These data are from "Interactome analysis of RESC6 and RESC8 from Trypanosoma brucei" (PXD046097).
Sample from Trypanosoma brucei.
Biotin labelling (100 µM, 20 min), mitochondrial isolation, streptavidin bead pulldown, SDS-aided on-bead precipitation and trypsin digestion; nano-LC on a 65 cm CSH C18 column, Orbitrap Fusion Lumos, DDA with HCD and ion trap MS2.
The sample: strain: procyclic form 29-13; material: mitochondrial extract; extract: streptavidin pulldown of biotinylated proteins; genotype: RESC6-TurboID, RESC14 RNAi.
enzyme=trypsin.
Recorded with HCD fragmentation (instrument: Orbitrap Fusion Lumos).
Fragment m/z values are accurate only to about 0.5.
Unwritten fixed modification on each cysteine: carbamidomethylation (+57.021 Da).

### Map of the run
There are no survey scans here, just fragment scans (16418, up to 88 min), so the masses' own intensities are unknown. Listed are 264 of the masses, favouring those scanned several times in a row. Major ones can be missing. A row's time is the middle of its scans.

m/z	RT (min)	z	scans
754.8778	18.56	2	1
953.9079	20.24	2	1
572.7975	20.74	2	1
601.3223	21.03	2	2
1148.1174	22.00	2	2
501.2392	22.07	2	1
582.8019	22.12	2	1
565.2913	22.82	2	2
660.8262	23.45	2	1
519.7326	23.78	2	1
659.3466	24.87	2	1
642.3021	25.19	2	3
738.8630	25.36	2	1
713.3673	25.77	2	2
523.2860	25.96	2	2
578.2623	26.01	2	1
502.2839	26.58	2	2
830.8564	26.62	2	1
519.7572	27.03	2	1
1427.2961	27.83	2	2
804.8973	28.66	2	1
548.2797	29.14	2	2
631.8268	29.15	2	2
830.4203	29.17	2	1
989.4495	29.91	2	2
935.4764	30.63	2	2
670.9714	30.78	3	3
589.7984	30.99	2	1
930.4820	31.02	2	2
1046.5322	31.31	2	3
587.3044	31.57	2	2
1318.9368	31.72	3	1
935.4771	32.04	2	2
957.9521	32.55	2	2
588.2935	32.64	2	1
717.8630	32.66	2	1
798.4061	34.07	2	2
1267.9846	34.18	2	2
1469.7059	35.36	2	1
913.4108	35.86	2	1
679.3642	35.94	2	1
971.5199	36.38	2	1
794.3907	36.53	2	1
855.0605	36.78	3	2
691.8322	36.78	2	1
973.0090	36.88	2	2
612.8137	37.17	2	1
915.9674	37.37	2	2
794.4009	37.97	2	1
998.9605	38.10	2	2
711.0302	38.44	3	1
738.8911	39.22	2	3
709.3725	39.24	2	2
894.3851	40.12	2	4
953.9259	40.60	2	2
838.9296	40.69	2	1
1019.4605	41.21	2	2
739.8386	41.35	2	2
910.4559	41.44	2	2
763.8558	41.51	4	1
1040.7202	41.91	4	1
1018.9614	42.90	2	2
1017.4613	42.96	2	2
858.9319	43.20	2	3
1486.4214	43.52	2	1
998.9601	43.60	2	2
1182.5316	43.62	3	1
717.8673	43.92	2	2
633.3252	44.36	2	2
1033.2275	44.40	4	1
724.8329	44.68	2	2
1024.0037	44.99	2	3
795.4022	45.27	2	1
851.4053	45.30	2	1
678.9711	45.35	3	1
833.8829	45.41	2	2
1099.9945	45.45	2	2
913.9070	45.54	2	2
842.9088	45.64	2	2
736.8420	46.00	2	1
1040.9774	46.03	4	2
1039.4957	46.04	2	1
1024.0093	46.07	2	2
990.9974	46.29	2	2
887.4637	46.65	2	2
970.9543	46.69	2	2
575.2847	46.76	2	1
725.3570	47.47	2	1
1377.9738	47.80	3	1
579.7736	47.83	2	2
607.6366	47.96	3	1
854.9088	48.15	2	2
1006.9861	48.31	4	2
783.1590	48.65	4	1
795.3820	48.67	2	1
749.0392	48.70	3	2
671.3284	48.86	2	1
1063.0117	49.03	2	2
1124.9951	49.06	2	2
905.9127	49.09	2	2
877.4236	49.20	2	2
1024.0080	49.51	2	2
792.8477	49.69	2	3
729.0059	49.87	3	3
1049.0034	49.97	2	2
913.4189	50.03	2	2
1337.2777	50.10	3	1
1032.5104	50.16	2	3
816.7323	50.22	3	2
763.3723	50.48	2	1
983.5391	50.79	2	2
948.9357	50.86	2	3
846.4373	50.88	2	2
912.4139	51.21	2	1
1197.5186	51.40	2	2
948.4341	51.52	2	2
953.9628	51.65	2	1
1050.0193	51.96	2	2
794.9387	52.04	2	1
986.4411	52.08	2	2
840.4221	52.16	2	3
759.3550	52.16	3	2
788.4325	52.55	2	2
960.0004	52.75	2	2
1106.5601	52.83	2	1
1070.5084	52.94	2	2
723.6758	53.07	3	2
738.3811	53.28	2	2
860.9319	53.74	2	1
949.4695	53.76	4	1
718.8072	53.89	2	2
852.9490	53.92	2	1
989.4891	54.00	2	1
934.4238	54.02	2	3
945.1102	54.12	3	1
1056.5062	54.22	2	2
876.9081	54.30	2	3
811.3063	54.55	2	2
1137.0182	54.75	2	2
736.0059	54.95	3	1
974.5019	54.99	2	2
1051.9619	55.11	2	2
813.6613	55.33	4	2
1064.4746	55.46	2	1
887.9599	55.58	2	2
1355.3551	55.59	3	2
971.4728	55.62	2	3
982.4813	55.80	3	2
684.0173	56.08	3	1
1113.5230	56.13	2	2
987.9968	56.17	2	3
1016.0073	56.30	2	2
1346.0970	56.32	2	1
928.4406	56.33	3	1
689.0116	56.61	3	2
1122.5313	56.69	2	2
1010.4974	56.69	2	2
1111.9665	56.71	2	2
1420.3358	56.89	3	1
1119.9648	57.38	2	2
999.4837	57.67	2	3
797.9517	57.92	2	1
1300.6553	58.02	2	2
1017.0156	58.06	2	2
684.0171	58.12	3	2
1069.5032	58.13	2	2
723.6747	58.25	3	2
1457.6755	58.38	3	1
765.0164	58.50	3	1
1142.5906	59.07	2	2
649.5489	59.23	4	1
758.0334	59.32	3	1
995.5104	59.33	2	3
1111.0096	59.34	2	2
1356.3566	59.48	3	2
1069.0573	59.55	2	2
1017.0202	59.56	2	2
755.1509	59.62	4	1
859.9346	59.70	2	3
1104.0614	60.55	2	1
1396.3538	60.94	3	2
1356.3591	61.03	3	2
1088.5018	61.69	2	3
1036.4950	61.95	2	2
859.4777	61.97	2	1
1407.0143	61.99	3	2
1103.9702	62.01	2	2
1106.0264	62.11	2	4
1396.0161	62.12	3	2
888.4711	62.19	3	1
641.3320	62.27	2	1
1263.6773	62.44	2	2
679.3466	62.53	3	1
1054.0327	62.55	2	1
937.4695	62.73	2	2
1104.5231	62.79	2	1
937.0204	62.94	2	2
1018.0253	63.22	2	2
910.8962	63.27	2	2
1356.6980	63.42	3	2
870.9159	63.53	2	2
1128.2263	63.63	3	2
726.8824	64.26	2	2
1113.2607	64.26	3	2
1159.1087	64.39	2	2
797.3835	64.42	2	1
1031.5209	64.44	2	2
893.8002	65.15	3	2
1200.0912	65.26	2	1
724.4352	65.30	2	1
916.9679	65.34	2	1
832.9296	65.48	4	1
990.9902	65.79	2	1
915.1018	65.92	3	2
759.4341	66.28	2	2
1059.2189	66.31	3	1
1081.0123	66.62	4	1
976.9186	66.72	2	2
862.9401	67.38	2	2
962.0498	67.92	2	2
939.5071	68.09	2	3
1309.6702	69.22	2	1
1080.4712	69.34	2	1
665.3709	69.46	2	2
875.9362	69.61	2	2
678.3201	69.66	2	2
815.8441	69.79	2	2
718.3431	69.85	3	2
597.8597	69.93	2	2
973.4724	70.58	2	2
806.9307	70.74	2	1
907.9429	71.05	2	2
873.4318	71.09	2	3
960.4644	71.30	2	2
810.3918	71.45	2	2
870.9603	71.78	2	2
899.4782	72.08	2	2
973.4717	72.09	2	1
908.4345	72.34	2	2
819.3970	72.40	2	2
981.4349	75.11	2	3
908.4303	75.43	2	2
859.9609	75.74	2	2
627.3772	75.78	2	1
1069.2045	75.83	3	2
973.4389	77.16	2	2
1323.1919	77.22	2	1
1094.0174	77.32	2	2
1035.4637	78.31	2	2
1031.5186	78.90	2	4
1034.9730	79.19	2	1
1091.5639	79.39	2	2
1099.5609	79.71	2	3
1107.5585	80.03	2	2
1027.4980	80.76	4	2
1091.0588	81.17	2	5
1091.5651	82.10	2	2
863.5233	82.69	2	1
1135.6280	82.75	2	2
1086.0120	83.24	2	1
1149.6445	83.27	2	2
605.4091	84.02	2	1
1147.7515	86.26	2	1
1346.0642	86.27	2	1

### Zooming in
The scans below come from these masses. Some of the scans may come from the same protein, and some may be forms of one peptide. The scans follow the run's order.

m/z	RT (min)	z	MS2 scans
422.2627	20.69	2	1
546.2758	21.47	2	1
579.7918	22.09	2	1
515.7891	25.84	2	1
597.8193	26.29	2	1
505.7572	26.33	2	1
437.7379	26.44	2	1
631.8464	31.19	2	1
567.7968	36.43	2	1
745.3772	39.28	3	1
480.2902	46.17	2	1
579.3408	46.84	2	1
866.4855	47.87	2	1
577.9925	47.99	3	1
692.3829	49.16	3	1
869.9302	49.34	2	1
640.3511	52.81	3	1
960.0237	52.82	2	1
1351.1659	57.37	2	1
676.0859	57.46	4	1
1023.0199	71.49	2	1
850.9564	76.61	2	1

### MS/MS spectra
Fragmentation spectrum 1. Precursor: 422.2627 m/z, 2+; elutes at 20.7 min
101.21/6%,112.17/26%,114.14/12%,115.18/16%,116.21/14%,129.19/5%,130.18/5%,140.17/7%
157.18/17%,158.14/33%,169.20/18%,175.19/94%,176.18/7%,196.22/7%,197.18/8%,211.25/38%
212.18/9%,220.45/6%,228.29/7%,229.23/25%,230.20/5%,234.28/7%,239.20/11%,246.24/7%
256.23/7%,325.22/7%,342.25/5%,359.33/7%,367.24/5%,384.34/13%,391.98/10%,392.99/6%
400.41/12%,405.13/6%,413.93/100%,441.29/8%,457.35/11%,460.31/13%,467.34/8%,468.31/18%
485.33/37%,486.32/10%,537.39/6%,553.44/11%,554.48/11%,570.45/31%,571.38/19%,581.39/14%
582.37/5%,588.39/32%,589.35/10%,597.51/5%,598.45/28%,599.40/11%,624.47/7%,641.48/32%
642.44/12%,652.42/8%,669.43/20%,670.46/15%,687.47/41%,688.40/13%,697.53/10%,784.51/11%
Sequence: RVQTLAR
How sure: 99%
Protein: RNA-editing substrate-binding complex 6 protein domain-containing protein (Tb05.26K5.120, Q57ZX7)
Ions assigned: y_1 +R (175.19), y_2 +A (246.24), y_3 +L (359.33), y_4 +T (460.31), y_5 +Q (588.39), y_6 +V (687.47), b_2 +RV (256.23), b_3 +Q (384.34), b_4 +T (485.33), b_5 +L (598.45), b_6 +A (669.43), y_1-H2O (157.18), y_1-NH3 (158.14), y_3-NH3 (342.25), b_2-NH3 (239.20), b_3-NH3 (367.24), b_4-H2O (467.34), b_4-NH3 (468.31), b_5-NH3 (581.39), b_6-NH3 (652.42), a_1 (129.19), a_4 (457.35), b_4 iso1 (486.32), b_5-NH3 iso1 (582.37), y_5 iso1 (589.35), b_5 iso1 (599.40), y_6 iso1 (688.40)

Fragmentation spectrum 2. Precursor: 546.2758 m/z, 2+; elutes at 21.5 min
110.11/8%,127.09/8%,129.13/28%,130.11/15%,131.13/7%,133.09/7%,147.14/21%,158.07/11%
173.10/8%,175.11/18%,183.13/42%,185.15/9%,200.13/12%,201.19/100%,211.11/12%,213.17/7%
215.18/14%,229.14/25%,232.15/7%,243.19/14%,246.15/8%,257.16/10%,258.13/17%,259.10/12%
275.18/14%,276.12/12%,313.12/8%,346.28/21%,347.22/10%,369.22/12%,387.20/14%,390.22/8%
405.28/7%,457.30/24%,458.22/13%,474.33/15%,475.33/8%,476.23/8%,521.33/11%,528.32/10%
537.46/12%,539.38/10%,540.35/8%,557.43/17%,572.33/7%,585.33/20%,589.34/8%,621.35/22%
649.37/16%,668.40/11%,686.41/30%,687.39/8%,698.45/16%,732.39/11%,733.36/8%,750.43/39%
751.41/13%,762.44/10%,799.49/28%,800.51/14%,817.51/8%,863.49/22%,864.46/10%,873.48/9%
Sequence: EVIEM(+15.99)QAQK
How sure: 99%
Protein: RNA-editing substrate-binding complex 6 protein domain-containing protein (Tb05.26K5.120, Q57ZX7)
Ions assigned: y_1 +K (147.14), y_2 +Q (275.18), y_3 +A (346.28), y_4 +Q (474.33), y_5 +M(+15.99) (621.35), y_6 +E (750.43), y_7 +I (863.49), b_2 +EV (229.14), b_7 (817.51), y_1-H2O (129.13), y_2-H2O (257.16), y_4-NH3 (457.30), y_6-H2O (732.39), b_2-H2O (211.11), b_7-H2O (799.49), a_2 (201.19), parent-H2O++ (537.46), y_6 iso1 (751.41), b_7-H2O iso1 (800.51), y_7 iso1 (864.46)

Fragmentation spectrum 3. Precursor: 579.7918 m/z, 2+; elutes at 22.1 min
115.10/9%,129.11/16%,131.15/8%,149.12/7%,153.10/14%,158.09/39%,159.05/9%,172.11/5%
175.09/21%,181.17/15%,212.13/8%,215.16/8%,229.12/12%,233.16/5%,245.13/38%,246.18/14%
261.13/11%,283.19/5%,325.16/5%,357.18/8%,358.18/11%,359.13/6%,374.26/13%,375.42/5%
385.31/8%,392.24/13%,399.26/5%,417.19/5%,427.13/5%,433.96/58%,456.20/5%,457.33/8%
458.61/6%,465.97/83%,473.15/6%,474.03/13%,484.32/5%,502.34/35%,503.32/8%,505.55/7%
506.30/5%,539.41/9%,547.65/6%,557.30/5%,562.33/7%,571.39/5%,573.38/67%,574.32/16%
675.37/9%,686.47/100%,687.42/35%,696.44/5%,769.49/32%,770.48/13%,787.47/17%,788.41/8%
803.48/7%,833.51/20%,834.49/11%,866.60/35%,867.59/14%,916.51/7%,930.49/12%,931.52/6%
Sequence: GGNPM(+15.99)LAQQAR
How sure: 99%
Protein: RNA-editing substrate-binding complex 6 protein domain-containing protein (Tb05.26K5.120, Q57ZX7)
Ions assigned: y_1 +R (175.09), y_2 +A (246.18), y_3 +Q (374.26), y_4 +Q (502.34), y_5 +A (573.38), y_6 +L (686.47), y_7 +M(+15.99) (833.51), y_8 +P (930.49), y_8++ (465.97), b_2 +GG (115.10), b_3 +N (229.12), b_5 +PM(+15.99) (473.15), y_1-NH3 (158.09), y_3-NH3 (357.18), y_4-H2O (484.32), b_3-NH3 (212.13), b_5-NH3 (456.20), y_4 iso1 (503.32), y_5 iso1 (574.32), y_6 iso1 (687.42), y_7 iso1 (834.49), y_8 iso1 (931.52)

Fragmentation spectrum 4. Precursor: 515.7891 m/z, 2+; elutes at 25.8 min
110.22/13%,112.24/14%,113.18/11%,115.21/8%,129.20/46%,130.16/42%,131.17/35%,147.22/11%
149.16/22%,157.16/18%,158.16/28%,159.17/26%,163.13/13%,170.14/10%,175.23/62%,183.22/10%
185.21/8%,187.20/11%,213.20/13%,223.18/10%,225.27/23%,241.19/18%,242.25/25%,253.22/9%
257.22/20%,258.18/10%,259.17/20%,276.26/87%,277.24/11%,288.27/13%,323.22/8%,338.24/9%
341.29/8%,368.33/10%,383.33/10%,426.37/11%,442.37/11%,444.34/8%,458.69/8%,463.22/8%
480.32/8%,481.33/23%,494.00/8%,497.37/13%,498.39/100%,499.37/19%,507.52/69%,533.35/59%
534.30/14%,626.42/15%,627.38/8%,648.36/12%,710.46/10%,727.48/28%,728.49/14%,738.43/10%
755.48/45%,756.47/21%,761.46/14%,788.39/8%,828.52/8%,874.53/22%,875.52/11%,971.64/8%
Sequence: RLLDAGETR
How sure: 99%
Protein: RNA-editing substrate-binding complex 6 protein domain-containing protein (Tb05.26K5.120, Q57ZX7)
Ions assigned: y_1 +R (175.23), y_2 +T (276.26), y_5 +AGE (533.35), y_6 +D (648.36), y_7 +L (761.46), y_8 +L (874.53), b_3 +RLL (383.33), b_4 +D (498.39), b_6 +AG (626.42), b_7 +E (755.48), y_1-H2O (157.16), y_1-NH3 (158.16), y_2-NH3 (259.17), y_4-H2O (444.34), b_2-NH3 (253.22), b_4-H2O (480.32), b_4-NH3 (481.33), b_7-NH3 (738.43), a_1 (129.20), a_2 (242.25), a_7 (727.48), a_8 (828.52), b_4 iso1 (499.37), y_5 iso1 (534.30), b_6 iso1 (627.38), b_7 iso1 (756.47), y_8 iso1 (875.52)

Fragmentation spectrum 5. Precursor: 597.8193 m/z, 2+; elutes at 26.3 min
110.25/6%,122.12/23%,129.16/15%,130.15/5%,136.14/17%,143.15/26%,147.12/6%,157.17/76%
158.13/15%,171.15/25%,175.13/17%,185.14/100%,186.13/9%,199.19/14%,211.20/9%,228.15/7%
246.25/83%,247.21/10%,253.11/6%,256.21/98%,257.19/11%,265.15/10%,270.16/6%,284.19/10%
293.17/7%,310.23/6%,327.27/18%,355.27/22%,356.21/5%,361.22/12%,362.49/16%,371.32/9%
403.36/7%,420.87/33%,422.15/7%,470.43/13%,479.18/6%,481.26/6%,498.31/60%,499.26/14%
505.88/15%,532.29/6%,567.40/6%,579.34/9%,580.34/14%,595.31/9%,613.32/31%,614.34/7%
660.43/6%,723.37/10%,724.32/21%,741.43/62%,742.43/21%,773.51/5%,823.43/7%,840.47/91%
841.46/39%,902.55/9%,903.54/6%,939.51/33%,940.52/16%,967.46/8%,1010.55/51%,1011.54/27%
Sequence: ALAVVQDHDAR
How sure: 99%
Protein: RNA-editing substrate-binding complex 6 protein domain-containing protein (Tb05.26K5.120, Q57ZX7)
Ions assigned: y_1 +R (175.13), y_2 +A (246.25), y_3 +D (361.22), y_4 +H (498.31), y_5 +D (613.32), y_6 +Q (741.43), y_6++ (371.32), y_7 +V (840.47), y_7++ (420.87), y_8 +V (939.51), y_8++ (470.43), y_9 +A (1010.55), y_9++ (505.88), b_2 +AL (185.14), b_3 +A (256.21), b_4 +V (355.27), y_4-NH3 (481.26), y_5-H2O (595.31), y_6-H2O (723.37), y_6-NH3 (724.32), y_7-NH3 (823.43), a_4 (327.27), a_2 or y_1-H2O (157.17), Imm-H (110.25), b_4 iso1 (356.21), y_4 iso1 (499.26), y_5 iso1 (614.34), y_6 iso1 (742.43), y_7 iso1 (841.46), y_8 iso1 (940.52), y_9 iso1 (1011.54)

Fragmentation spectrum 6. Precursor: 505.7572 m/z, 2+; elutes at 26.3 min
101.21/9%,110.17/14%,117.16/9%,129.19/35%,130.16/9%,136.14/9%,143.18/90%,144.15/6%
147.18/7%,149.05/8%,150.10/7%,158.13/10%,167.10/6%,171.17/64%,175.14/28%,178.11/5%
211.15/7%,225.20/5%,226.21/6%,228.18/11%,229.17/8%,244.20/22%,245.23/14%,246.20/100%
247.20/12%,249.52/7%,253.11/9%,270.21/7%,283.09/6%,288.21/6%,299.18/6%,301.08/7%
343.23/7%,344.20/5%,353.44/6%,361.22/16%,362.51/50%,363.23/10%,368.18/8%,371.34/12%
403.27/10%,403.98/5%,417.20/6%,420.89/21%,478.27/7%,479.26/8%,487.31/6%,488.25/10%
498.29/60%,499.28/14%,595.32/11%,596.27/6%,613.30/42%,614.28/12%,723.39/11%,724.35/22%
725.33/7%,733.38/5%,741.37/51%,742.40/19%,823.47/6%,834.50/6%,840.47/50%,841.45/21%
Against scan 5, the neutral mass is about 184.12 Da lighter. The peaks in common include that scan's y_2, y_3, y_4, y_5, y_6, y_6++, y_7 and y_7++. Shifted by that mass: scan 5's b_4 to 171.17 (b_2 here).
Sequence: AVVQDHDAR
How sure: 99%
Protein: RNA-editing substrate-binding complex 6 protein domain-containing protein (Tb05.26K5.120, Q57ZX7)
Ions assigned: y_1 +R (175.14), y_2 +A (246.20), y_3 +D (361.22), y_4 +H (498.29), y_5 +D (613.30), y_6 +Q (741.37), y_6++ (371.34), y_7 +V (840.47), y_7++ (420.89), b_2 +AV (171.17), b_3 +V (270.21), y_1-NH3 (158.13), y_2-H2O (228.18), y_3-H2O (343.23), y_5-H2O (595.32), y_6-H2O (723.39), y_6-NH3 (724.35), y_7-NH3 (823.47), a_2 (143.18), Imm-H (110.17), y_4 iso1 (499.28), y_5 iso1 (614.28), y_6-NH3 iso1 (725.33), y_6 iso1 (742.40), y_7 iso1 (841.45)

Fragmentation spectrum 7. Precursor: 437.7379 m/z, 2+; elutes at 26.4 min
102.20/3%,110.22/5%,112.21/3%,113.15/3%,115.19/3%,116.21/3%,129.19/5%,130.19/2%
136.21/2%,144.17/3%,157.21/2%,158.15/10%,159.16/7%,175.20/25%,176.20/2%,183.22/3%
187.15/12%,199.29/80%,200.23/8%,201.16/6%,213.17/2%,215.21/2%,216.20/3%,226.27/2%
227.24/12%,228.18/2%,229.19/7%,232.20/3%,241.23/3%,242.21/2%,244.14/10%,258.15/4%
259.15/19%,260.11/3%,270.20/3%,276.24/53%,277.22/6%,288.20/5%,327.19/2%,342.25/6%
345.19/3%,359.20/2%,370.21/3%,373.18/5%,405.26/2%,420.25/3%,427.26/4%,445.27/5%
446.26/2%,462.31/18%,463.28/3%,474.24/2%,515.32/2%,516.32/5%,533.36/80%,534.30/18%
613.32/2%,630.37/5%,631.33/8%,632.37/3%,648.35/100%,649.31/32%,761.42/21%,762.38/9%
Against scan 4, the neutral mass is about 156.10 Da lighter. The peaks in common include that scan's y_1, y_2, y_5, y_6 and y_7. Moved by the same mass: scan 4's b_3 to 227.24 (b_2 here), b_4 to 342.25 (b_3 here).
Sequence: LLDAGETR
How sure: 99%
Protein: RNA-editing substrate-binding complex 6 protein domain-containing protein (Tb05.26K5.120, Q57ZX7)
Ions assigned: y_1 +R (175.20), y_2 +T (276.24), y_3 +E (405.26), y_4 +G (462.31), y_5 +A (533.36), y_6 +D (648.35), y_7 +L (761.42), b_2 +LL (227.24), b_3 +D (342.25), y_1-H2O (157.21), y_1-NH3 (158.15), y_2-NH3 (259.15), y_4-NH3 (445.27), y_5-H2O (515.32), y_5-NH3 (516.32), y_6-H2O (630.37), y_6-NH3 (631.33), a_2 (199.29), y_4-NH3 iso1 (446.26), y_4 iso1 (463.28), y_5 iso1 (534.30), y_6-NH3 iso1 (632.37), y_6 iso1 (649.31), y_7 iso1 (762.38)

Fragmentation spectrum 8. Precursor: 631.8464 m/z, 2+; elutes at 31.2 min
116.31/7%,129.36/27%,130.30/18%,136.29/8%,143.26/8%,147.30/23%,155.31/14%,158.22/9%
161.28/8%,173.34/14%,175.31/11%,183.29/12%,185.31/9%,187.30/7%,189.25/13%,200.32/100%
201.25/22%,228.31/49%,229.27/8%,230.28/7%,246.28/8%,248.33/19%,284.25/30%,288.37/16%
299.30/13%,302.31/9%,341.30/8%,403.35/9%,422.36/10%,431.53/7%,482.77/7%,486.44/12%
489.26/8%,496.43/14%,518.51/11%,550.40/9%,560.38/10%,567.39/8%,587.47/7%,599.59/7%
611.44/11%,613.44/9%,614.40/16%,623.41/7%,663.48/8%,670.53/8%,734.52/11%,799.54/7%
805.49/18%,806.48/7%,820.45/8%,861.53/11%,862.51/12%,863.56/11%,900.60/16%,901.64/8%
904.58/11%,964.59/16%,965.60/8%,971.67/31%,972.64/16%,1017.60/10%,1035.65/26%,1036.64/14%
Sequence: NIATEALQM(+15.99)KK
How sure: 99%
Protein: RNA-editing substrate-binding complex 6 protein domain-containing protein (Tb05.26K5.120, Q57ZX7)
Ions assigned: y_1 +K (147.30), y_3 +M(+15.99)K (422.36), y_4 +Q (550.40), y_5 +L (663.48), y_6 +A (734.52), y_7 +E (863.56), y_8 +T (964.59), y_8++ (482.77), y_9 +A (1035.65), y_9++ (518.51), b_2 +NI (228.31), b_3 +A (299.30), y_9-H2O (1017.60), a_2 (200.32), y_8 iso1 (965.60), y_9 iso1 (1036.64)

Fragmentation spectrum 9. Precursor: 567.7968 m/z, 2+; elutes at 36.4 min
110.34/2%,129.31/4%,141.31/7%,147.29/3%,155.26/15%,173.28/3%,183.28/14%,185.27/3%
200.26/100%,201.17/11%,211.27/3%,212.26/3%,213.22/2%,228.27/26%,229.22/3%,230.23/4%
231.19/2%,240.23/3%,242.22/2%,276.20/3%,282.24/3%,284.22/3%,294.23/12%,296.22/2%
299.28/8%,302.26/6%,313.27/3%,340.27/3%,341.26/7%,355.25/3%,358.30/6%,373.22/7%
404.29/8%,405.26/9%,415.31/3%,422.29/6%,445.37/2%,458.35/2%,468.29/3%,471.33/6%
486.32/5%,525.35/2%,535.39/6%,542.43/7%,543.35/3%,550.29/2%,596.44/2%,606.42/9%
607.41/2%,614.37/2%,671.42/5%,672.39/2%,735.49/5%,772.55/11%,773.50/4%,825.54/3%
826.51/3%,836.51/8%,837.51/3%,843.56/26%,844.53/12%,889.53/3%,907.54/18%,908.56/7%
Against scan 8, this peptide measures about 128.10 Da lighter. Recurring here: scan 8's b_2, b_3 and y_1. Moved by the same mass: scan 8's y_3 to 294.23 (y_2 here), y_4 to 422.29 (y_3 here), y_5 to 535.39 (y_4 here), y_6 to 606.42 (y_5 here), y_7 to 735.49 (y_6 here).
Sequence: NIATEALQM(+15.99)K
How sure: 99%
Protein: RNA-editing substrate-binding complex 6 protein domain-containing protein (Tb05.26K5.120, Q57ZX7)
Ions assigned: y_1 +K (147.29), y_2 +M(+15.99) (294.23), y_3 +Q (422.29), y_4 +L (535.39), y_5 +A (606.42), y_6 +E (735.49), y_7 +T (836.51), y_8 +A (907.54), b_2 +NI (228.27), b_3 +A (299.28), y_2-H2O (276.20), y_3-H2O (404.29), y_3-NH3 (405.26), y_8-H2O (889.53), b_2-NH3 (211.27), b_3-NH3 (282.24), a_2 (200.26), y_5 iso1 (607.41), y_7 iso1 (837.51), y_8 iso1 (908.56)

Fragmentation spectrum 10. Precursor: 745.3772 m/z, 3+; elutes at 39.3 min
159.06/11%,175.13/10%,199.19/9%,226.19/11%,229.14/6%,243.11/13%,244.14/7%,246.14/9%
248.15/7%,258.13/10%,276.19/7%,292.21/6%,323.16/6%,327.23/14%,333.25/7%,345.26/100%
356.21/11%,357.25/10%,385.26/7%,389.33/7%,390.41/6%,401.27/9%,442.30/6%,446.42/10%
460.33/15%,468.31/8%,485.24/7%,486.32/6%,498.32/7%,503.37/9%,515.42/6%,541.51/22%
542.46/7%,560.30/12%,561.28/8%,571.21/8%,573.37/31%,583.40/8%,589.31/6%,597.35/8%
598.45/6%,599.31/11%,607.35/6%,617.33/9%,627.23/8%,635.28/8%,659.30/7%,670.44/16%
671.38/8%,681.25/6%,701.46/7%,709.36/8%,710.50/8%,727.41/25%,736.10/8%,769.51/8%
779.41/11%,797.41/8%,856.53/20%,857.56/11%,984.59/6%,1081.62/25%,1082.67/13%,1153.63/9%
Sequence: TTHGAELSLAGDPQSVSHLSAR
How sure: 99%
Protein: RNA-editing substrate-binding complex 6 protein domain-containing protein (Tb05.26K5.120, Q57ZX7)
Ions assigned: y_1 +R (175.13), y_2 +A (246.14), y_3 +S (333.25), y_4 +L (446.42), y_5 +H (583.40), y_5++ (292.21), y_6 +S (670.44), y_7 +V (769.51), y_7++ (385.26), y_8 +S (856.53), y_9 +Q (984.59), y_10 +P (1081.62), y_10++ (541.51), b_4++ (199.19), b_5 +A (468.31), b_6 +E (597.35), b_8 +LS (797.41), b_12 (1153.63), y_2-NH3 (229.14), b_8-H2O (779.41), b_7 or y_14-H2O++ (710.50), y_6 iso1 (671.38), y_8 iso1 (857.56), y_10 iso1 (1082.67)

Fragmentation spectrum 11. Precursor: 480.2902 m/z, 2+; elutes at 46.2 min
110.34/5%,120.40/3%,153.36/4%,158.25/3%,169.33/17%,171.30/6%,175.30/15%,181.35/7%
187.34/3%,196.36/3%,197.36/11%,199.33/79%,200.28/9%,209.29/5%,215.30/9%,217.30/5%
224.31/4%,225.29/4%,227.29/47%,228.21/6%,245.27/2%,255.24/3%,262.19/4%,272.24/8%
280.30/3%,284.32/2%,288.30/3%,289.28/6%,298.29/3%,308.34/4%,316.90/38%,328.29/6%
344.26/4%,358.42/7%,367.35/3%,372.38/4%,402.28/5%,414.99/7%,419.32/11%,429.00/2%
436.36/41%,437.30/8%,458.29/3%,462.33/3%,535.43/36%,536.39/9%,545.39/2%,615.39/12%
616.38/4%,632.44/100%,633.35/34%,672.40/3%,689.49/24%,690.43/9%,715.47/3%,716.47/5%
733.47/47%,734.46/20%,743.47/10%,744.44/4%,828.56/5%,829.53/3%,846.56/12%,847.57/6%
Sequence: ILTPVFNR
How sure: 99%
Protein: RNA-editing substrate-binding complex 6 protein domain-containing protein (Tb05.26K5.120, Q57ZX7)
Ions assigned: y_1 +R (175.30), y_2 +N (289.28), y_3 +F (436.36), y_4 +V (535.43), y_5 +P (632.44), y_5++ (316.90), y_6 +T (733.47), y_7 +L (846.56), b_2 +IL (227.29), b_3 +T (328.29), y_1-NH3 (158.25), y_2-NH3 (272.24), y_3-NH3 (419.32), y_5-NH3 (615.39), y_6-H2O (715.47), y_6-NH3 (716.47), y_7-H2O (828.56), b_2-H2O (209.29), a_2 (199.33), y_3 iso1 (437.30), y_4 iso1 (536.39), y_5-NH3 iso1 (616.38), y_5 iso1 (633.35), y_6 iso1 (734.46), y_7 iso1 (847.57)

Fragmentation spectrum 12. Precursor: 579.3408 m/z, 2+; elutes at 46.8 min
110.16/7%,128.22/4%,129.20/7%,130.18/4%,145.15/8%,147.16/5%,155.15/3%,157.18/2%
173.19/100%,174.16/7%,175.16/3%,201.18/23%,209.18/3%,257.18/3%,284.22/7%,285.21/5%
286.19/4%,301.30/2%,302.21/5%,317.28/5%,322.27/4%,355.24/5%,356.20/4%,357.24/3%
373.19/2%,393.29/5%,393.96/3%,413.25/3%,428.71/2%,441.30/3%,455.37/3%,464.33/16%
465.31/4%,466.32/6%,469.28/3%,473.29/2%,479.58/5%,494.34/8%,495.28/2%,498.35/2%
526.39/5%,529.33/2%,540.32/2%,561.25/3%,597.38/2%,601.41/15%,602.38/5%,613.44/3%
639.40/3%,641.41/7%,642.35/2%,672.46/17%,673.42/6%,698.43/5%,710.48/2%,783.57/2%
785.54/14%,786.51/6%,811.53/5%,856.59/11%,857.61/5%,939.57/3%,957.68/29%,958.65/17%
Sequence: TVTALAHFGLK
How sure: 99%
Protein: RNA-editing substrate-binding complex 6 protein domain-containing protein (Tb05.26K5.120, Q57ZX7)
Ions assigned: y_1 +K (147.16), y_3 +GL (317.28), y_4 +F (464.33), y_5 +H (601.41), y_6 +A (672.46), y_7 +L (785.54), y_8 +A (856.59), y_9 +T (957.68), b_2 +TV (201.18), b_3 +T (302.21), b_4 +A (373.19), y_1-H2O (129.20), y_9-H2O (939.57), b_3-H2O (284.22), b_4-H2O (355.24), a_2 (173.19), Imm-H (110.16), y_4 iso1 (465.31), y_5 iso1 (602.38), y_6 iso1 (673.42), y_7 iso1 (786.51), y_8 iso1 (857.61), y_9 iso1 (958.65)

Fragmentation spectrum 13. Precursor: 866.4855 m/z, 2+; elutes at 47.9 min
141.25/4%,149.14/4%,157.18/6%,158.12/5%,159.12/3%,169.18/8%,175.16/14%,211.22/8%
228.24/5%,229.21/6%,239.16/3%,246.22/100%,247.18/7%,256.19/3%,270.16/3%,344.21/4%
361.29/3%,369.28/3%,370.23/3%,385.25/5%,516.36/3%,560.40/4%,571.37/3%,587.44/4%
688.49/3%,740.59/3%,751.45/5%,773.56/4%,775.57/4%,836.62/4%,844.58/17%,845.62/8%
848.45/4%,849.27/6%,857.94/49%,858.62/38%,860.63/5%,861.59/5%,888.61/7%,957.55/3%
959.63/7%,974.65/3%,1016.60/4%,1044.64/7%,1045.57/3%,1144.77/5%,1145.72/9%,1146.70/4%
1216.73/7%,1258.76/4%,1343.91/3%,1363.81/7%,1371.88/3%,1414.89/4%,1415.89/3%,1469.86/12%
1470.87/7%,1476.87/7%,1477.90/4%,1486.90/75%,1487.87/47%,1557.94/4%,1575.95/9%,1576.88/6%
Sequence: RVLFATSIAGQNLDAR
How sure: 99%
Protein: RNA-editing substrate-binding complex 6 protein domain-containing protein (Tb05.26K5.120, Q57ZX7)
Ions assigned: y_1 +R (175.16), y_2 +A (246.22), y_3 +D (361.29), y_7 (773.56), y_8 +A (844.58), y_9 +I (957.55), y_10 +S (1044.64), y_11 +T (1145.72), y_12 +A (1216.73), y_13 +F (1363.81), y_14 +L (1476.87), y_15 +V (1575.95), b_2 +RV (256.19), b_3 +L (369.28), b_4 +F (516.36), b_5 +A (587.44), b_6 +T (688.49), b_7 +S (775.57), b_8 +I (888.61), b_9 +A (959.63), b_10 +G (1016.60), b_11 +Q (1144.77), b_12 +N (1258.76), b_13 +L (1371.88), b_14 +D (1486.90), y_1-H2O (157.18), y_2-NH3 (229.21), y_3-NH3 (344.21), y_5-NH3 (571.37), b_2-NH3 (239.16), b_14-NH3 (1469.86), a_8 (860.63), a_13 (1343.91), parent-H2O++ (857.94), y_8 iso1 (845.62), y_10 iso1 (1045.57), y_11 iso1 (1146.70), b_14-NH3 iso1 (1470.87), y_14 iso1 (1477.90), b_14 iso1 (1487.87), y_15 iso1 (1576.88)

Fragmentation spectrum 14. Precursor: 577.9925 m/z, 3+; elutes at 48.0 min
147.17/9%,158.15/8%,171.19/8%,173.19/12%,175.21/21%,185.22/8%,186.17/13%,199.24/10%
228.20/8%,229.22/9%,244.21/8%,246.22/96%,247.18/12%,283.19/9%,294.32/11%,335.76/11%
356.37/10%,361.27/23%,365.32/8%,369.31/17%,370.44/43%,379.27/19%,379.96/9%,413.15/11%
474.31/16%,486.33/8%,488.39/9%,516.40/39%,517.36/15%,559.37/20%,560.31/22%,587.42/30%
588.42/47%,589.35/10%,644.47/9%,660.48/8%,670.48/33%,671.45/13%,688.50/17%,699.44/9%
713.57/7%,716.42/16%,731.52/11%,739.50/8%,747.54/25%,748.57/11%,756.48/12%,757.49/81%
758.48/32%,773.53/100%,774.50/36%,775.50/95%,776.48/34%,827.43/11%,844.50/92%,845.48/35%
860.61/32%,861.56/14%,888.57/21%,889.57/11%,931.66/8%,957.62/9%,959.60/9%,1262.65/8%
Same neutral mass as scan 13, at another charge and at about the same time. Recurring here: that scan's b_8, b_9, y_1, y_2, y_3, y_7, y_8 and y_9.
Sequence: RVLFATSIAGQNLDAR
How sure: 99%
Protein: RNA-editing substrate-binding complex 6 protein domain-containing protein (Tb05.26K5.120, Q57ZX7)
Ions assigned: y_1 +R (175.21), y_2 +A (246.22), y_3 +D (361.27), y_4 +L (474.31), y_5 +N (588.42), y_6 +Q (716.42), y_7 +G (773.53), y_8 +A (844.50), y_9 +I (957.62), b_3 +RVL (369.31), b_3++ (185.22), b_4 +F (516.40), b_5 +A (587.42), b_5++ (294.32), b_6 +T (688.50), b_7 +S (775.50), b_8 +I (888.57), b_9 +A (959.60), y_1-NH3 (158.15), y_2-NH3 (229.22), y_6-NH3 (699.44), y_7-NH3 (756.48), y_8-NH3 (827.43), b_6-H2O (670.48), b_7-H2O (757.49), a_4 (488.39), a_6 (660.48), a_7 (747.54), a_9 (931.66), a_2 or y_2-H2O (228.20), b_4 iso1 (517.36), y_5 iso1 (589.35), b_7-H2O iso1 (758.48), y_7 iso1 (774.50), b_7 iso1 (776.48), y_8 iso1 (845.48), b_8 iso1 (889.57)

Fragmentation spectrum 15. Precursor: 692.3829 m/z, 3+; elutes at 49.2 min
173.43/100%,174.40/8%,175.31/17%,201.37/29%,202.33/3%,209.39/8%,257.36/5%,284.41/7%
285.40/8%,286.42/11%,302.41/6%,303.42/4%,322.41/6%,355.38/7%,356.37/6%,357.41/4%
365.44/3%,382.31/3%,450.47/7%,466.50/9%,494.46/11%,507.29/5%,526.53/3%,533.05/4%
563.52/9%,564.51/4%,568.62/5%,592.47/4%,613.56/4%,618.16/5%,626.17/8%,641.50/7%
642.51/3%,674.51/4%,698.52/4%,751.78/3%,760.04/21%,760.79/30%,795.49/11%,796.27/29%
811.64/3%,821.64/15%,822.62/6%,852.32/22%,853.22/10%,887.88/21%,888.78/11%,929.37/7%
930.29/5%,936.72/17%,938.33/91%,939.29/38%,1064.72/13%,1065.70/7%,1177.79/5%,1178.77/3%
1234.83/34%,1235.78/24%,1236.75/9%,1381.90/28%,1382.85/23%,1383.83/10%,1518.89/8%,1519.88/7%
Compared with scan 12, this peptide measures about 917.46 Da heavier. Shared peaks include that scan's b_2 and b_3. Shifted by that mass: that scan's y_1 to 1064.72 (y_8 here), y_3 to 1234.83 (y_10 here), y_4 to 1381.90 (y_11 here), y_5 to 1518.89 (y_12 here).
Sequence: TVTALAHFGLKDEELFKR
How sure: 99%
Protein: RNA-editing substrate-binding complex 6 protein domain-containing protein (Tb05.26K5.120, Q57ZX7)
Ions assigned: y_1 +R (175.31), y_3 +FK (450.47), y_4 +L (563.52), y_6 +EE (821.64), y_7 +D (936.72), y_8 +K (1064.72), y_8++ (533.05), y_9 +L (1177.79), y_10 +G (1234.83), y_10++ (618.16), y_11 +F (1381.90), y_12 +H (1518.89), y_12++ (760.04), y_13++ +A (795.49), y_14++ +L (852.32), y_15++ +A (887.88), y_16++ +T (938.33), y_16+++ (626.17), b_2 +TV (201.37), b_3 +T (302.41), y_2-H2O (285.40), y_2-NH3 (286.42), y_5-H2O (674.51), b_4-H2O (355.38), a_2 (173.43), y_4 iso1 (564.51), y_6 iso1 (822.62), y_8 iso1 (1065.70), y_9 iso1 (1178.77), y_10 iso1 (1235.78), y_11 iso1 (1382.85), y_12 iso1 (1519.88)

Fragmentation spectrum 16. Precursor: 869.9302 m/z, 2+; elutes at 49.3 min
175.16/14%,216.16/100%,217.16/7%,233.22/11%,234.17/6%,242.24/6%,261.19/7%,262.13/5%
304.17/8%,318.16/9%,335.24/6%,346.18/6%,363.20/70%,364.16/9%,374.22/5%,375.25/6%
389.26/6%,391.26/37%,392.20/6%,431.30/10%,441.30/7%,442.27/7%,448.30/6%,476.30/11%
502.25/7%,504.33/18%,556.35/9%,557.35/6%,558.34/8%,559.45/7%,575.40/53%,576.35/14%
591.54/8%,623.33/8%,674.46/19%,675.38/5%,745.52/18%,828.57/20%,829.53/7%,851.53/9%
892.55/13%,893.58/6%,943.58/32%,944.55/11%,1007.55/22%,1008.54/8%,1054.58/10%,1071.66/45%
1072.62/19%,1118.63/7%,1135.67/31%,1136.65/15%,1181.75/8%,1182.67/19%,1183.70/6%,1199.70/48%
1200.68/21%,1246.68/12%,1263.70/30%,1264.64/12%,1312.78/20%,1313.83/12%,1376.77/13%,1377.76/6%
Sequence: TNFLQQDM(+15.99)AVALSER
How sure: 99%
Protein: RNA-editing substrate-binding complex 6 protein domain-containing protein (Tb05.26K5.120, Q57ZX7)
Ions assigned: y_1 +R (175.16), y_2 +E (304.17), y_3 +S (391.26), y_4 +L (504.33), y_5 +A (575.40), y_6 +V (674.46), y_7 +A (745.52), y_8 +M(+15.99) (892.55), y_9 +D (1007.55), y_10 +Q (1135.67), y_11 +Q (1263.70), y_12 +L (1376.77), b_2 +TN (216.16), b_3 +F (363.20), b_4 +L (476.30), y_3-NH3 (374.22), y_5-NH3 (558.34), y_10-NH3 (1118.63), y_11-NH3 (1246.68), y_11-H2O++ (623.33), b_3-NH3 (346.18), a_3 (335.24), a_4 (448.30), b_3 iso1 (364.16), y_3 iso1 (392.20), y_6 iso1 (675.38), y_8 iso1 (893.58), y_9 iso1 (1008.54), y_10 iso1 (1136.65), y_11 iso1 (1264.64), y_12 iso1 (1377.76)

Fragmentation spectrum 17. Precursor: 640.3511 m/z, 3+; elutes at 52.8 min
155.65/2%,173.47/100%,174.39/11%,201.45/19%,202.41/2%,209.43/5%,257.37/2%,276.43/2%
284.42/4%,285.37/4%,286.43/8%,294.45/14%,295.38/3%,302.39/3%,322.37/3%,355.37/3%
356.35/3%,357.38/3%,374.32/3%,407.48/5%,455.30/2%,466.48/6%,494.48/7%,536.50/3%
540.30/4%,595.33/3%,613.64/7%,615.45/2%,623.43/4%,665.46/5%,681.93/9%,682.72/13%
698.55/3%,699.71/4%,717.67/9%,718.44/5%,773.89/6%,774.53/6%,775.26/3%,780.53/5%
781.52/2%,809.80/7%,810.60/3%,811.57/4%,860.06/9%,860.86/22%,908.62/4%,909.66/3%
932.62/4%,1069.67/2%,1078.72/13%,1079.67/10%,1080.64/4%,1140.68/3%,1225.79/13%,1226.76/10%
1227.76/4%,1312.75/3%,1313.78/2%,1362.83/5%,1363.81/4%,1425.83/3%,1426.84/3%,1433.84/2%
Against scan 15, the neutral mass is about 156.10 Da lighter. Recurring here: scan 15's b_3. Shifted by that mass: that scan's y_3 to 294.45 (y_2 here), y_4 to 407.48 (y_3 here), y_6 to 665.46 (y_5 here), y_7 to 780.53 (y_6 here), y_8 to 908.62 (y_7 here).
Sequence: TVTALAHFGLKDEELFK
How sure: 99%
Protein: RNA-editing substrate-binding complex 6 protein domain-containing protein (Tb05.26K5.120, Q57ZX7)
Ions assigned: y_2 +FK (294.45), y_3 +L (407.48), y_4 +E (536.50), y_5 +E (665.46), y_6 +D (780.53), y_7 +K (908.62), y_9 +GL (1078.72), y_10 +F (1225.79), y_10++ (613.64), y_11 +H (1362.83), y_11++ (681.93), y_12 +A (1433.84), y_12++ (717.67), y_14++ +AL (809.80), y_15++ +T (860.06), b_3 +TVT (302.39), b_4-H2O (355.37), y_6 iso1 (781.52), y_9 iso1 (1079.67), y_10 iso1 (1226.76), y_11 iso1 (1363.81)

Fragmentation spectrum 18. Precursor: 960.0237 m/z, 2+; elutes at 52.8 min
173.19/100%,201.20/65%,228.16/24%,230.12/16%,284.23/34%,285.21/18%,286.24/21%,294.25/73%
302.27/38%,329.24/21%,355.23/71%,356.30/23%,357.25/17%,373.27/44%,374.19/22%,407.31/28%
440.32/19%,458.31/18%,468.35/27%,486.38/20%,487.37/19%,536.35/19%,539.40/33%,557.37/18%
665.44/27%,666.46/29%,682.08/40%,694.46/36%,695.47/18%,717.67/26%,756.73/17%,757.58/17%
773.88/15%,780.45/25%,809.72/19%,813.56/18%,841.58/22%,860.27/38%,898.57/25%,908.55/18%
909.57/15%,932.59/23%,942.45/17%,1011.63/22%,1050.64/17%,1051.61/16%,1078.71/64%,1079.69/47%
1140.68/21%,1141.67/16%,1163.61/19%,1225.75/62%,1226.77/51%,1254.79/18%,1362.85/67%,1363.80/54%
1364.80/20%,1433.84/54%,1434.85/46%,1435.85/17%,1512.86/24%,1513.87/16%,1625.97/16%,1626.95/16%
The same neutral mass as scan 17, in a different charge state and at about the same time. The peaks in common include scan 17's y_9, y_10, y_11, y_11++, y_12, y_12++, y_14++ and y_15++.
Sequence: TVTALAHFGLKDEELFK
How sure: 99%
Protein: RNA-editing substrate-binding complex 6 protein domain-containing protein (Tb05.26K5.120, Q57ZX7)
Ions assigned: y_2 +FK (294.25), y_3 +L (407.31), y_4 +E (536.35), y_5 +E (665.44), y_6 +D (780.45), y_7 +K (908.55), y_9 +GL (1078.71), y_10 +F (1225.75), y_11 +H (1362.85), y_11++ (682.08), y_12 +A (1433.84), y_12++ (717.67), y_14++ +AL (809.72), y_15++ +T (860.27), b_2 +TV (201.20), b_3 +T (302.27), b_4 +A (373.27), b_5 +L (486.38), b_6 +A (557.37), b_7 +H (694.46), b_8 +F (841.58), b_9 +G (898.57), b_10 +L (1011.63), b_12 +KD (1254.79), b_14 +EE (1512.86), b_15 +L (1625.97), b_3-H2O (284.23), b_4-H2O (355.23), b_5-H2O (468.35), b_6-H2O (539.40), a_2 (173.19), a_5 (458.31), a_7 (666.46), a_8 or b_15++ (813.56), b_4-H2O iso1 (356.30), b_7 iso1 (695.47), y_9 iso1 (1079.69), y_10 iso1 (1226.77), y_11 iso1 (1363.80), y_12 iso1 (1434.85), b_14 iso1 (1513.87), b_15 iso1 (1626.95)

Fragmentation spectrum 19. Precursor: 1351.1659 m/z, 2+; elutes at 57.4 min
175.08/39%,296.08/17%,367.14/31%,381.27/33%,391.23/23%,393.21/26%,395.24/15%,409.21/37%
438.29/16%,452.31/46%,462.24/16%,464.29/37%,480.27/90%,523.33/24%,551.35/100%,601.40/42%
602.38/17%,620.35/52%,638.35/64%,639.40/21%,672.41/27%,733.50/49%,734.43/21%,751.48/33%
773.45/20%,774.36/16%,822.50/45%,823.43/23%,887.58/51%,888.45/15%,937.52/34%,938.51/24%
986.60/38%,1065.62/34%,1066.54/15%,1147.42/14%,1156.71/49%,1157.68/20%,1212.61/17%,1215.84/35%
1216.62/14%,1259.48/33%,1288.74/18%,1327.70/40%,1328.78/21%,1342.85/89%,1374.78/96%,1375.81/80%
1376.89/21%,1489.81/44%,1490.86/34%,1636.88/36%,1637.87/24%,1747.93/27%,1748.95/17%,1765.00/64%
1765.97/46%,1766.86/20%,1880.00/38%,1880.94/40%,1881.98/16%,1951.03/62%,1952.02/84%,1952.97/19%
Sequence: LASHAASIADQFDAM(+15.99)GLVNTAHAFAR
How sure: 99%
Protein: RNA-editing substrate-binding complex 6 protein domain-containing protein (Tb05.26K5.120, Q57ZX7)
Ions assigned: y_1 +R (175.08), y_3 +FA (393.21), y_4 +A (464.29), y_5 +H (601.40), y_6 +A (672.41), y_7 +T (773.45), y_8 +N (887.58), y_9 +V (986.60), y_11 +GL (1156.71), y_13 +AM(+15.99) (1374.78), y_14 +D (1489.81), y_15 +F (1636.88), y_16 +Q (1765.00), y_17 +D (1880.00), y_18 +A (1951.03), y_22++ (1147.42), y_23++ +H (1215.84), y_24++ +S (1259.48), b_4 (409.21), b_5 +A (480.27), b_6 +A (551.35), b_7 +S (638.35), b_8 +I (751.48), b_9 +A (822.50), b_10 +D (937.52), b_11 +Q (1065.62), b_12 +F (1212.61), b_13 +D (1327.70), y_16-NH3 (1747.93), b_4-H2O (391.23), b_5-H2O (462.24), b_7-H2O (620.35), b_8-H2O (733.50), a_4 (381.27), a_5 (452.31), a_6 (523.33), y_5 iso1 (602.38), b_7 iso1 (639.40), b_8-H2O iso1 (734.43), b_9 iso1 (823.43), y_8 iso1 (888.45), b_10 iso1 (938.51), b_11 iso1 (1066.54), y_11 iso1 (1157.68), b_13 iso1 (1328.78), y_13 iso1 (1375.81), y_14 iso1 (1490.86), y_15 iso1 (1637.87), y_16-NH3 iso1 (1748.95), y_16 iso1 (1765.97), y_17 iso1 (1880.94), y_18 iso1 (1952.02)

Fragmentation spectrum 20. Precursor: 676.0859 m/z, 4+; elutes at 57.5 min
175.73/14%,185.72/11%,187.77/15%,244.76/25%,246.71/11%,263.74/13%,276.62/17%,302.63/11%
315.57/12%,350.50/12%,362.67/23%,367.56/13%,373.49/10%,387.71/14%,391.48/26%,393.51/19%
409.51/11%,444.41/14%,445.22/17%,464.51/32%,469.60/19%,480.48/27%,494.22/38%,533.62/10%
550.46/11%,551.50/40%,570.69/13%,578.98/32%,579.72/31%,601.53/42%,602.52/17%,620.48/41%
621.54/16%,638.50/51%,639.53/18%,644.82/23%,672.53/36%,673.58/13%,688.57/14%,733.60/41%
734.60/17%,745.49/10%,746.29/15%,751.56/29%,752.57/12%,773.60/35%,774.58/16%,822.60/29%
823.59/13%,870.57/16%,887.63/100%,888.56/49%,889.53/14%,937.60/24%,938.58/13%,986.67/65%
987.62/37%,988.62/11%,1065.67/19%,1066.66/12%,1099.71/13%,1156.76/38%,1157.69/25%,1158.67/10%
The same neutral mass as scan 19, at another charge and at about the same time. Recurring here: scan 19's y_3, y_4, y_5, y_6, y_7, y_8, y_9 and y_11.
Sequence: LASHAASIADQFDAM(+15.99)GLVNTAHAFAR
How sure: 99%
Protein: RNA-editing substrate-binding complex 6 protein domain-containing protein (Tb05.26K5.120, Q57ZX7)
Ions assigned: y_3 +FAR (393.51), y_4 +A (464.51), y_5 +H (601.53), y_6 +A (672.53), y_7 +T (773.60), y_8 +N (887.63), y_8++ (444.41), y_9 +V (986.67), y_9++ (494.22), y_10 +L (1099.71), y_10++ (550.46), y_11 +G (1156.76), y_11++ (578.98), y_14++ +DAM(+15.99) (745.49), b_4 (409.51), b_5 +A (480.48), b_6 +A (551.50), b_7 +S (638.50), b_8 +I (751.56), b_9 +A (822.60), b_10 +D (937.60), b_10++ (469.60), b_11 +Q (1065.67), b_11++ (533.62), y_8-NH3 (870.57), b_7-H2O (620.48), b_8-H2O (733.60), y_5 iso1 (602.52), b_7-H2O iso1 (621.54), b_7 iso1 (639.53), y_6 iso1 (673.58), b_8-H2O iso1 (734.60), b_8 iso1 (752.57), y_7 iso1 (774.58), b_9 iso1 (823.59), y_8 iso1 (888.56), b_10 iso1 (938.58), y_9 iso1 (987.62), b_11 iso1 (1066.66), y_11 iso1 (1157.69)

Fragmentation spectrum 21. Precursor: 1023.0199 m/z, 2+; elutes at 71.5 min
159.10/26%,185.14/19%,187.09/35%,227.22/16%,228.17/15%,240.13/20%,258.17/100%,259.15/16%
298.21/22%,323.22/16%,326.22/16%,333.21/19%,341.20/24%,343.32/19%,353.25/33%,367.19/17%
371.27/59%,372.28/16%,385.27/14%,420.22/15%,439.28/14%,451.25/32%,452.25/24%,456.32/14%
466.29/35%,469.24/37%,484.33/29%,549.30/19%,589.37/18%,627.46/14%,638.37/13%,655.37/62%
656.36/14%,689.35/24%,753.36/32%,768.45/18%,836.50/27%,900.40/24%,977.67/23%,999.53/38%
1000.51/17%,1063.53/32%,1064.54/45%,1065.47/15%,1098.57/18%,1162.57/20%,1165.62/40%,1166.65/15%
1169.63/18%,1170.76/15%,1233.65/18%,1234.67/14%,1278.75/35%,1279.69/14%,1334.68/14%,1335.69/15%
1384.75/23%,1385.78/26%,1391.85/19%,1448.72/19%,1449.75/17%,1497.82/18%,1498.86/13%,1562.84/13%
Sequence: SVALLLNTAVYFGM(+15.99)ESDAK
How sure: 99%
Protein: RNA-editing substrate-binding complex 6 protein domain-containing protein (Tb05.26K5.120, Q57ZX7)
Ions assigned: y_3 +DAK (333.21), y_4 +S (420.22), y_5 +E (549.30), y_7 +GM(+15.99) (753.36), y_8 +F (900.40), y_9 +Y (1063.53), y_10 +V (1162.57), y_11 +A (1233.65), y_12 +T (1334.68), y_13 +N (1448.72), b_2 +SV (187.09), b_3 +A (258.17), b_4 +L (371.27), b_5 +L (484.33), b_3-H2O (240.13), b_4-H2O (353.25), b_5-H2O (466.29), a_2 (159.10), a_4 (343.32), a_5 (456.32), b_4 iso1 (372.28), y_11 iso1 (1234.67), y_12 iso1 (1335.69), y_13 iso1 (1449.75)

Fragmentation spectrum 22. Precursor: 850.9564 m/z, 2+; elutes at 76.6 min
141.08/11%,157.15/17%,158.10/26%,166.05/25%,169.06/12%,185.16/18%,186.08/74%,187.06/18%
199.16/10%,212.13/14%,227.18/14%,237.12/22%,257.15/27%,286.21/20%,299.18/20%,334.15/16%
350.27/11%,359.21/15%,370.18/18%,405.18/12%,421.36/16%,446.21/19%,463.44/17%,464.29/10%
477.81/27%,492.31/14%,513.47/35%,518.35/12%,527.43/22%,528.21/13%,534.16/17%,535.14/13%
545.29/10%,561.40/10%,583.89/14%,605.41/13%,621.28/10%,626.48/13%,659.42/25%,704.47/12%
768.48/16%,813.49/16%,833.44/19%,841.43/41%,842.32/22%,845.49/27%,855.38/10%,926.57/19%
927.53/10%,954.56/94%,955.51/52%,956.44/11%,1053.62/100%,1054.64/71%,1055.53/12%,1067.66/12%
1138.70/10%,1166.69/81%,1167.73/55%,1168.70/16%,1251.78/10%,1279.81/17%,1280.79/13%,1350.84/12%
Sequence: VGEFEAAHLVILANAF
How sure: 99%
Protein: RNA-editing substrate-binding complex 6 protein domain-containing protein (Tb05.26K5.120, Q57ZX7)
Ions assigned: y_1 +F (166.05), y_2 +A (237.12), b_2 +VG (157.15), b_3 +E (286.21), b_7 (704.47), b_8 +H (841.43), b_8++ (421.36), b_9 +L (954.56), b_9++ (477.81), b_10 +V (1053.62), b_11 +I (1166.69), b_11++ (583.89), b_12 +L (1279.81), b_13 +A (1350.84), b_15++ +NA (768.48), y_5-NH3 (518.35), a_6 (605.41), a_8 (813.49), a_9 (926.57), a_11 (1138.70), a_4 or y_4-NH3 (405.18), y_12-NH3 or a_12 (1251.78), b_8 iso1 (842.32), b_9 iso1 (955.51), b_10 iso1 (1054.64), b_11 iso1 (1167.73), b_12 iso1 (1280.79)

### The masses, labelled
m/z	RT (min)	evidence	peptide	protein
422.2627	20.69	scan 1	RVQTLAR	Tb05.26K5.120
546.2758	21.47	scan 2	EVIEM(+15.99)QAQK	Tb05.26K5.120
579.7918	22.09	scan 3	GGNPM(+15.99)LAQQAR	Tb05.26K5.120
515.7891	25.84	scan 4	RLLDAGETR	Tb05.26K5.120
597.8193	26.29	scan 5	ALAVVQDHDAR	Tb05.26K5.120
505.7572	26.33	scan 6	AVVQDHDAR	Tb05.26K5.120
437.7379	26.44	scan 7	LLDAGETR	Tb05.26K5.120
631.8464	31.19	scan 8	NIATEALQM(+15.99)KK	Tb05.26K5.120
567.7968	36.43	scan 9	NIATEALQM(+15.99)K	Tb05.26K5.120
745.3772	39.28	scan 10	TTHGAELSLAGDPQSVSHLSAR	Tb05.26K5.120
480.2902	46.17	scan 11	ILTPVFNR	Tb05.26K5.120
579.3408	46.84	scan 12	TVTALAHFGLK	Tb05.26K5.120
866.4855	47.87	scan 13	RVLFATSIAGQNLDAR	Tb05.26K5.120
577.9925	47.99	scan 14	RVLFATSIAGQNLDAR	Tb05.26K5.120
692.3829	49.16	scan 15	TVTALAHFGLKDEELFKR	Tb05.26K5.120
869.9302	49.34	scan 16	TNFLQQDM(+15.99)AVALSER	Tb05.26K5.120
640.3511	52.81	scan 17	TVTALAHFGLKDEELFK	Tb05.26K5.120
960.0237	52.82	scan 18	TVTALAHFGLKDEELFK	Tb05.26K5.120
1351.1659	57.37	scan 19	LASHAASIADQFDAM(+15.99)GLVNTAHAFAR	Tb05.26K5.120
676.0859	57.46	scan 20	LASHAASIADQFDAM(+15.99)GLVNTAHAFAR	Tb05.26K5.120
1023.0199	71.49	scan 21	SVALLLNTAVYFGM(+15.99)ESDAK	Tb05.26K5.120
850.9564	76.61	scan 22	VGEFEAAHLVILANAF	Tb05.26K5.120

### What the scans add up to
- Scans 1, 2, 3, 4, 5, 6, 7, 8, 9, 10, 11, 12, 13, 14, 15, 16, 17, 18, 19, 20, 21 and 22: 19 peptides of RNA-editing substrate-binding complex 6 protein domain-containing protein (Tb05.26K5.120, Q57ZX7). These scans cover residues 43-75, 81-126, 164-172, 209-231, 360-370, 375-433, 439-447 and 463-470 of its 516 residues.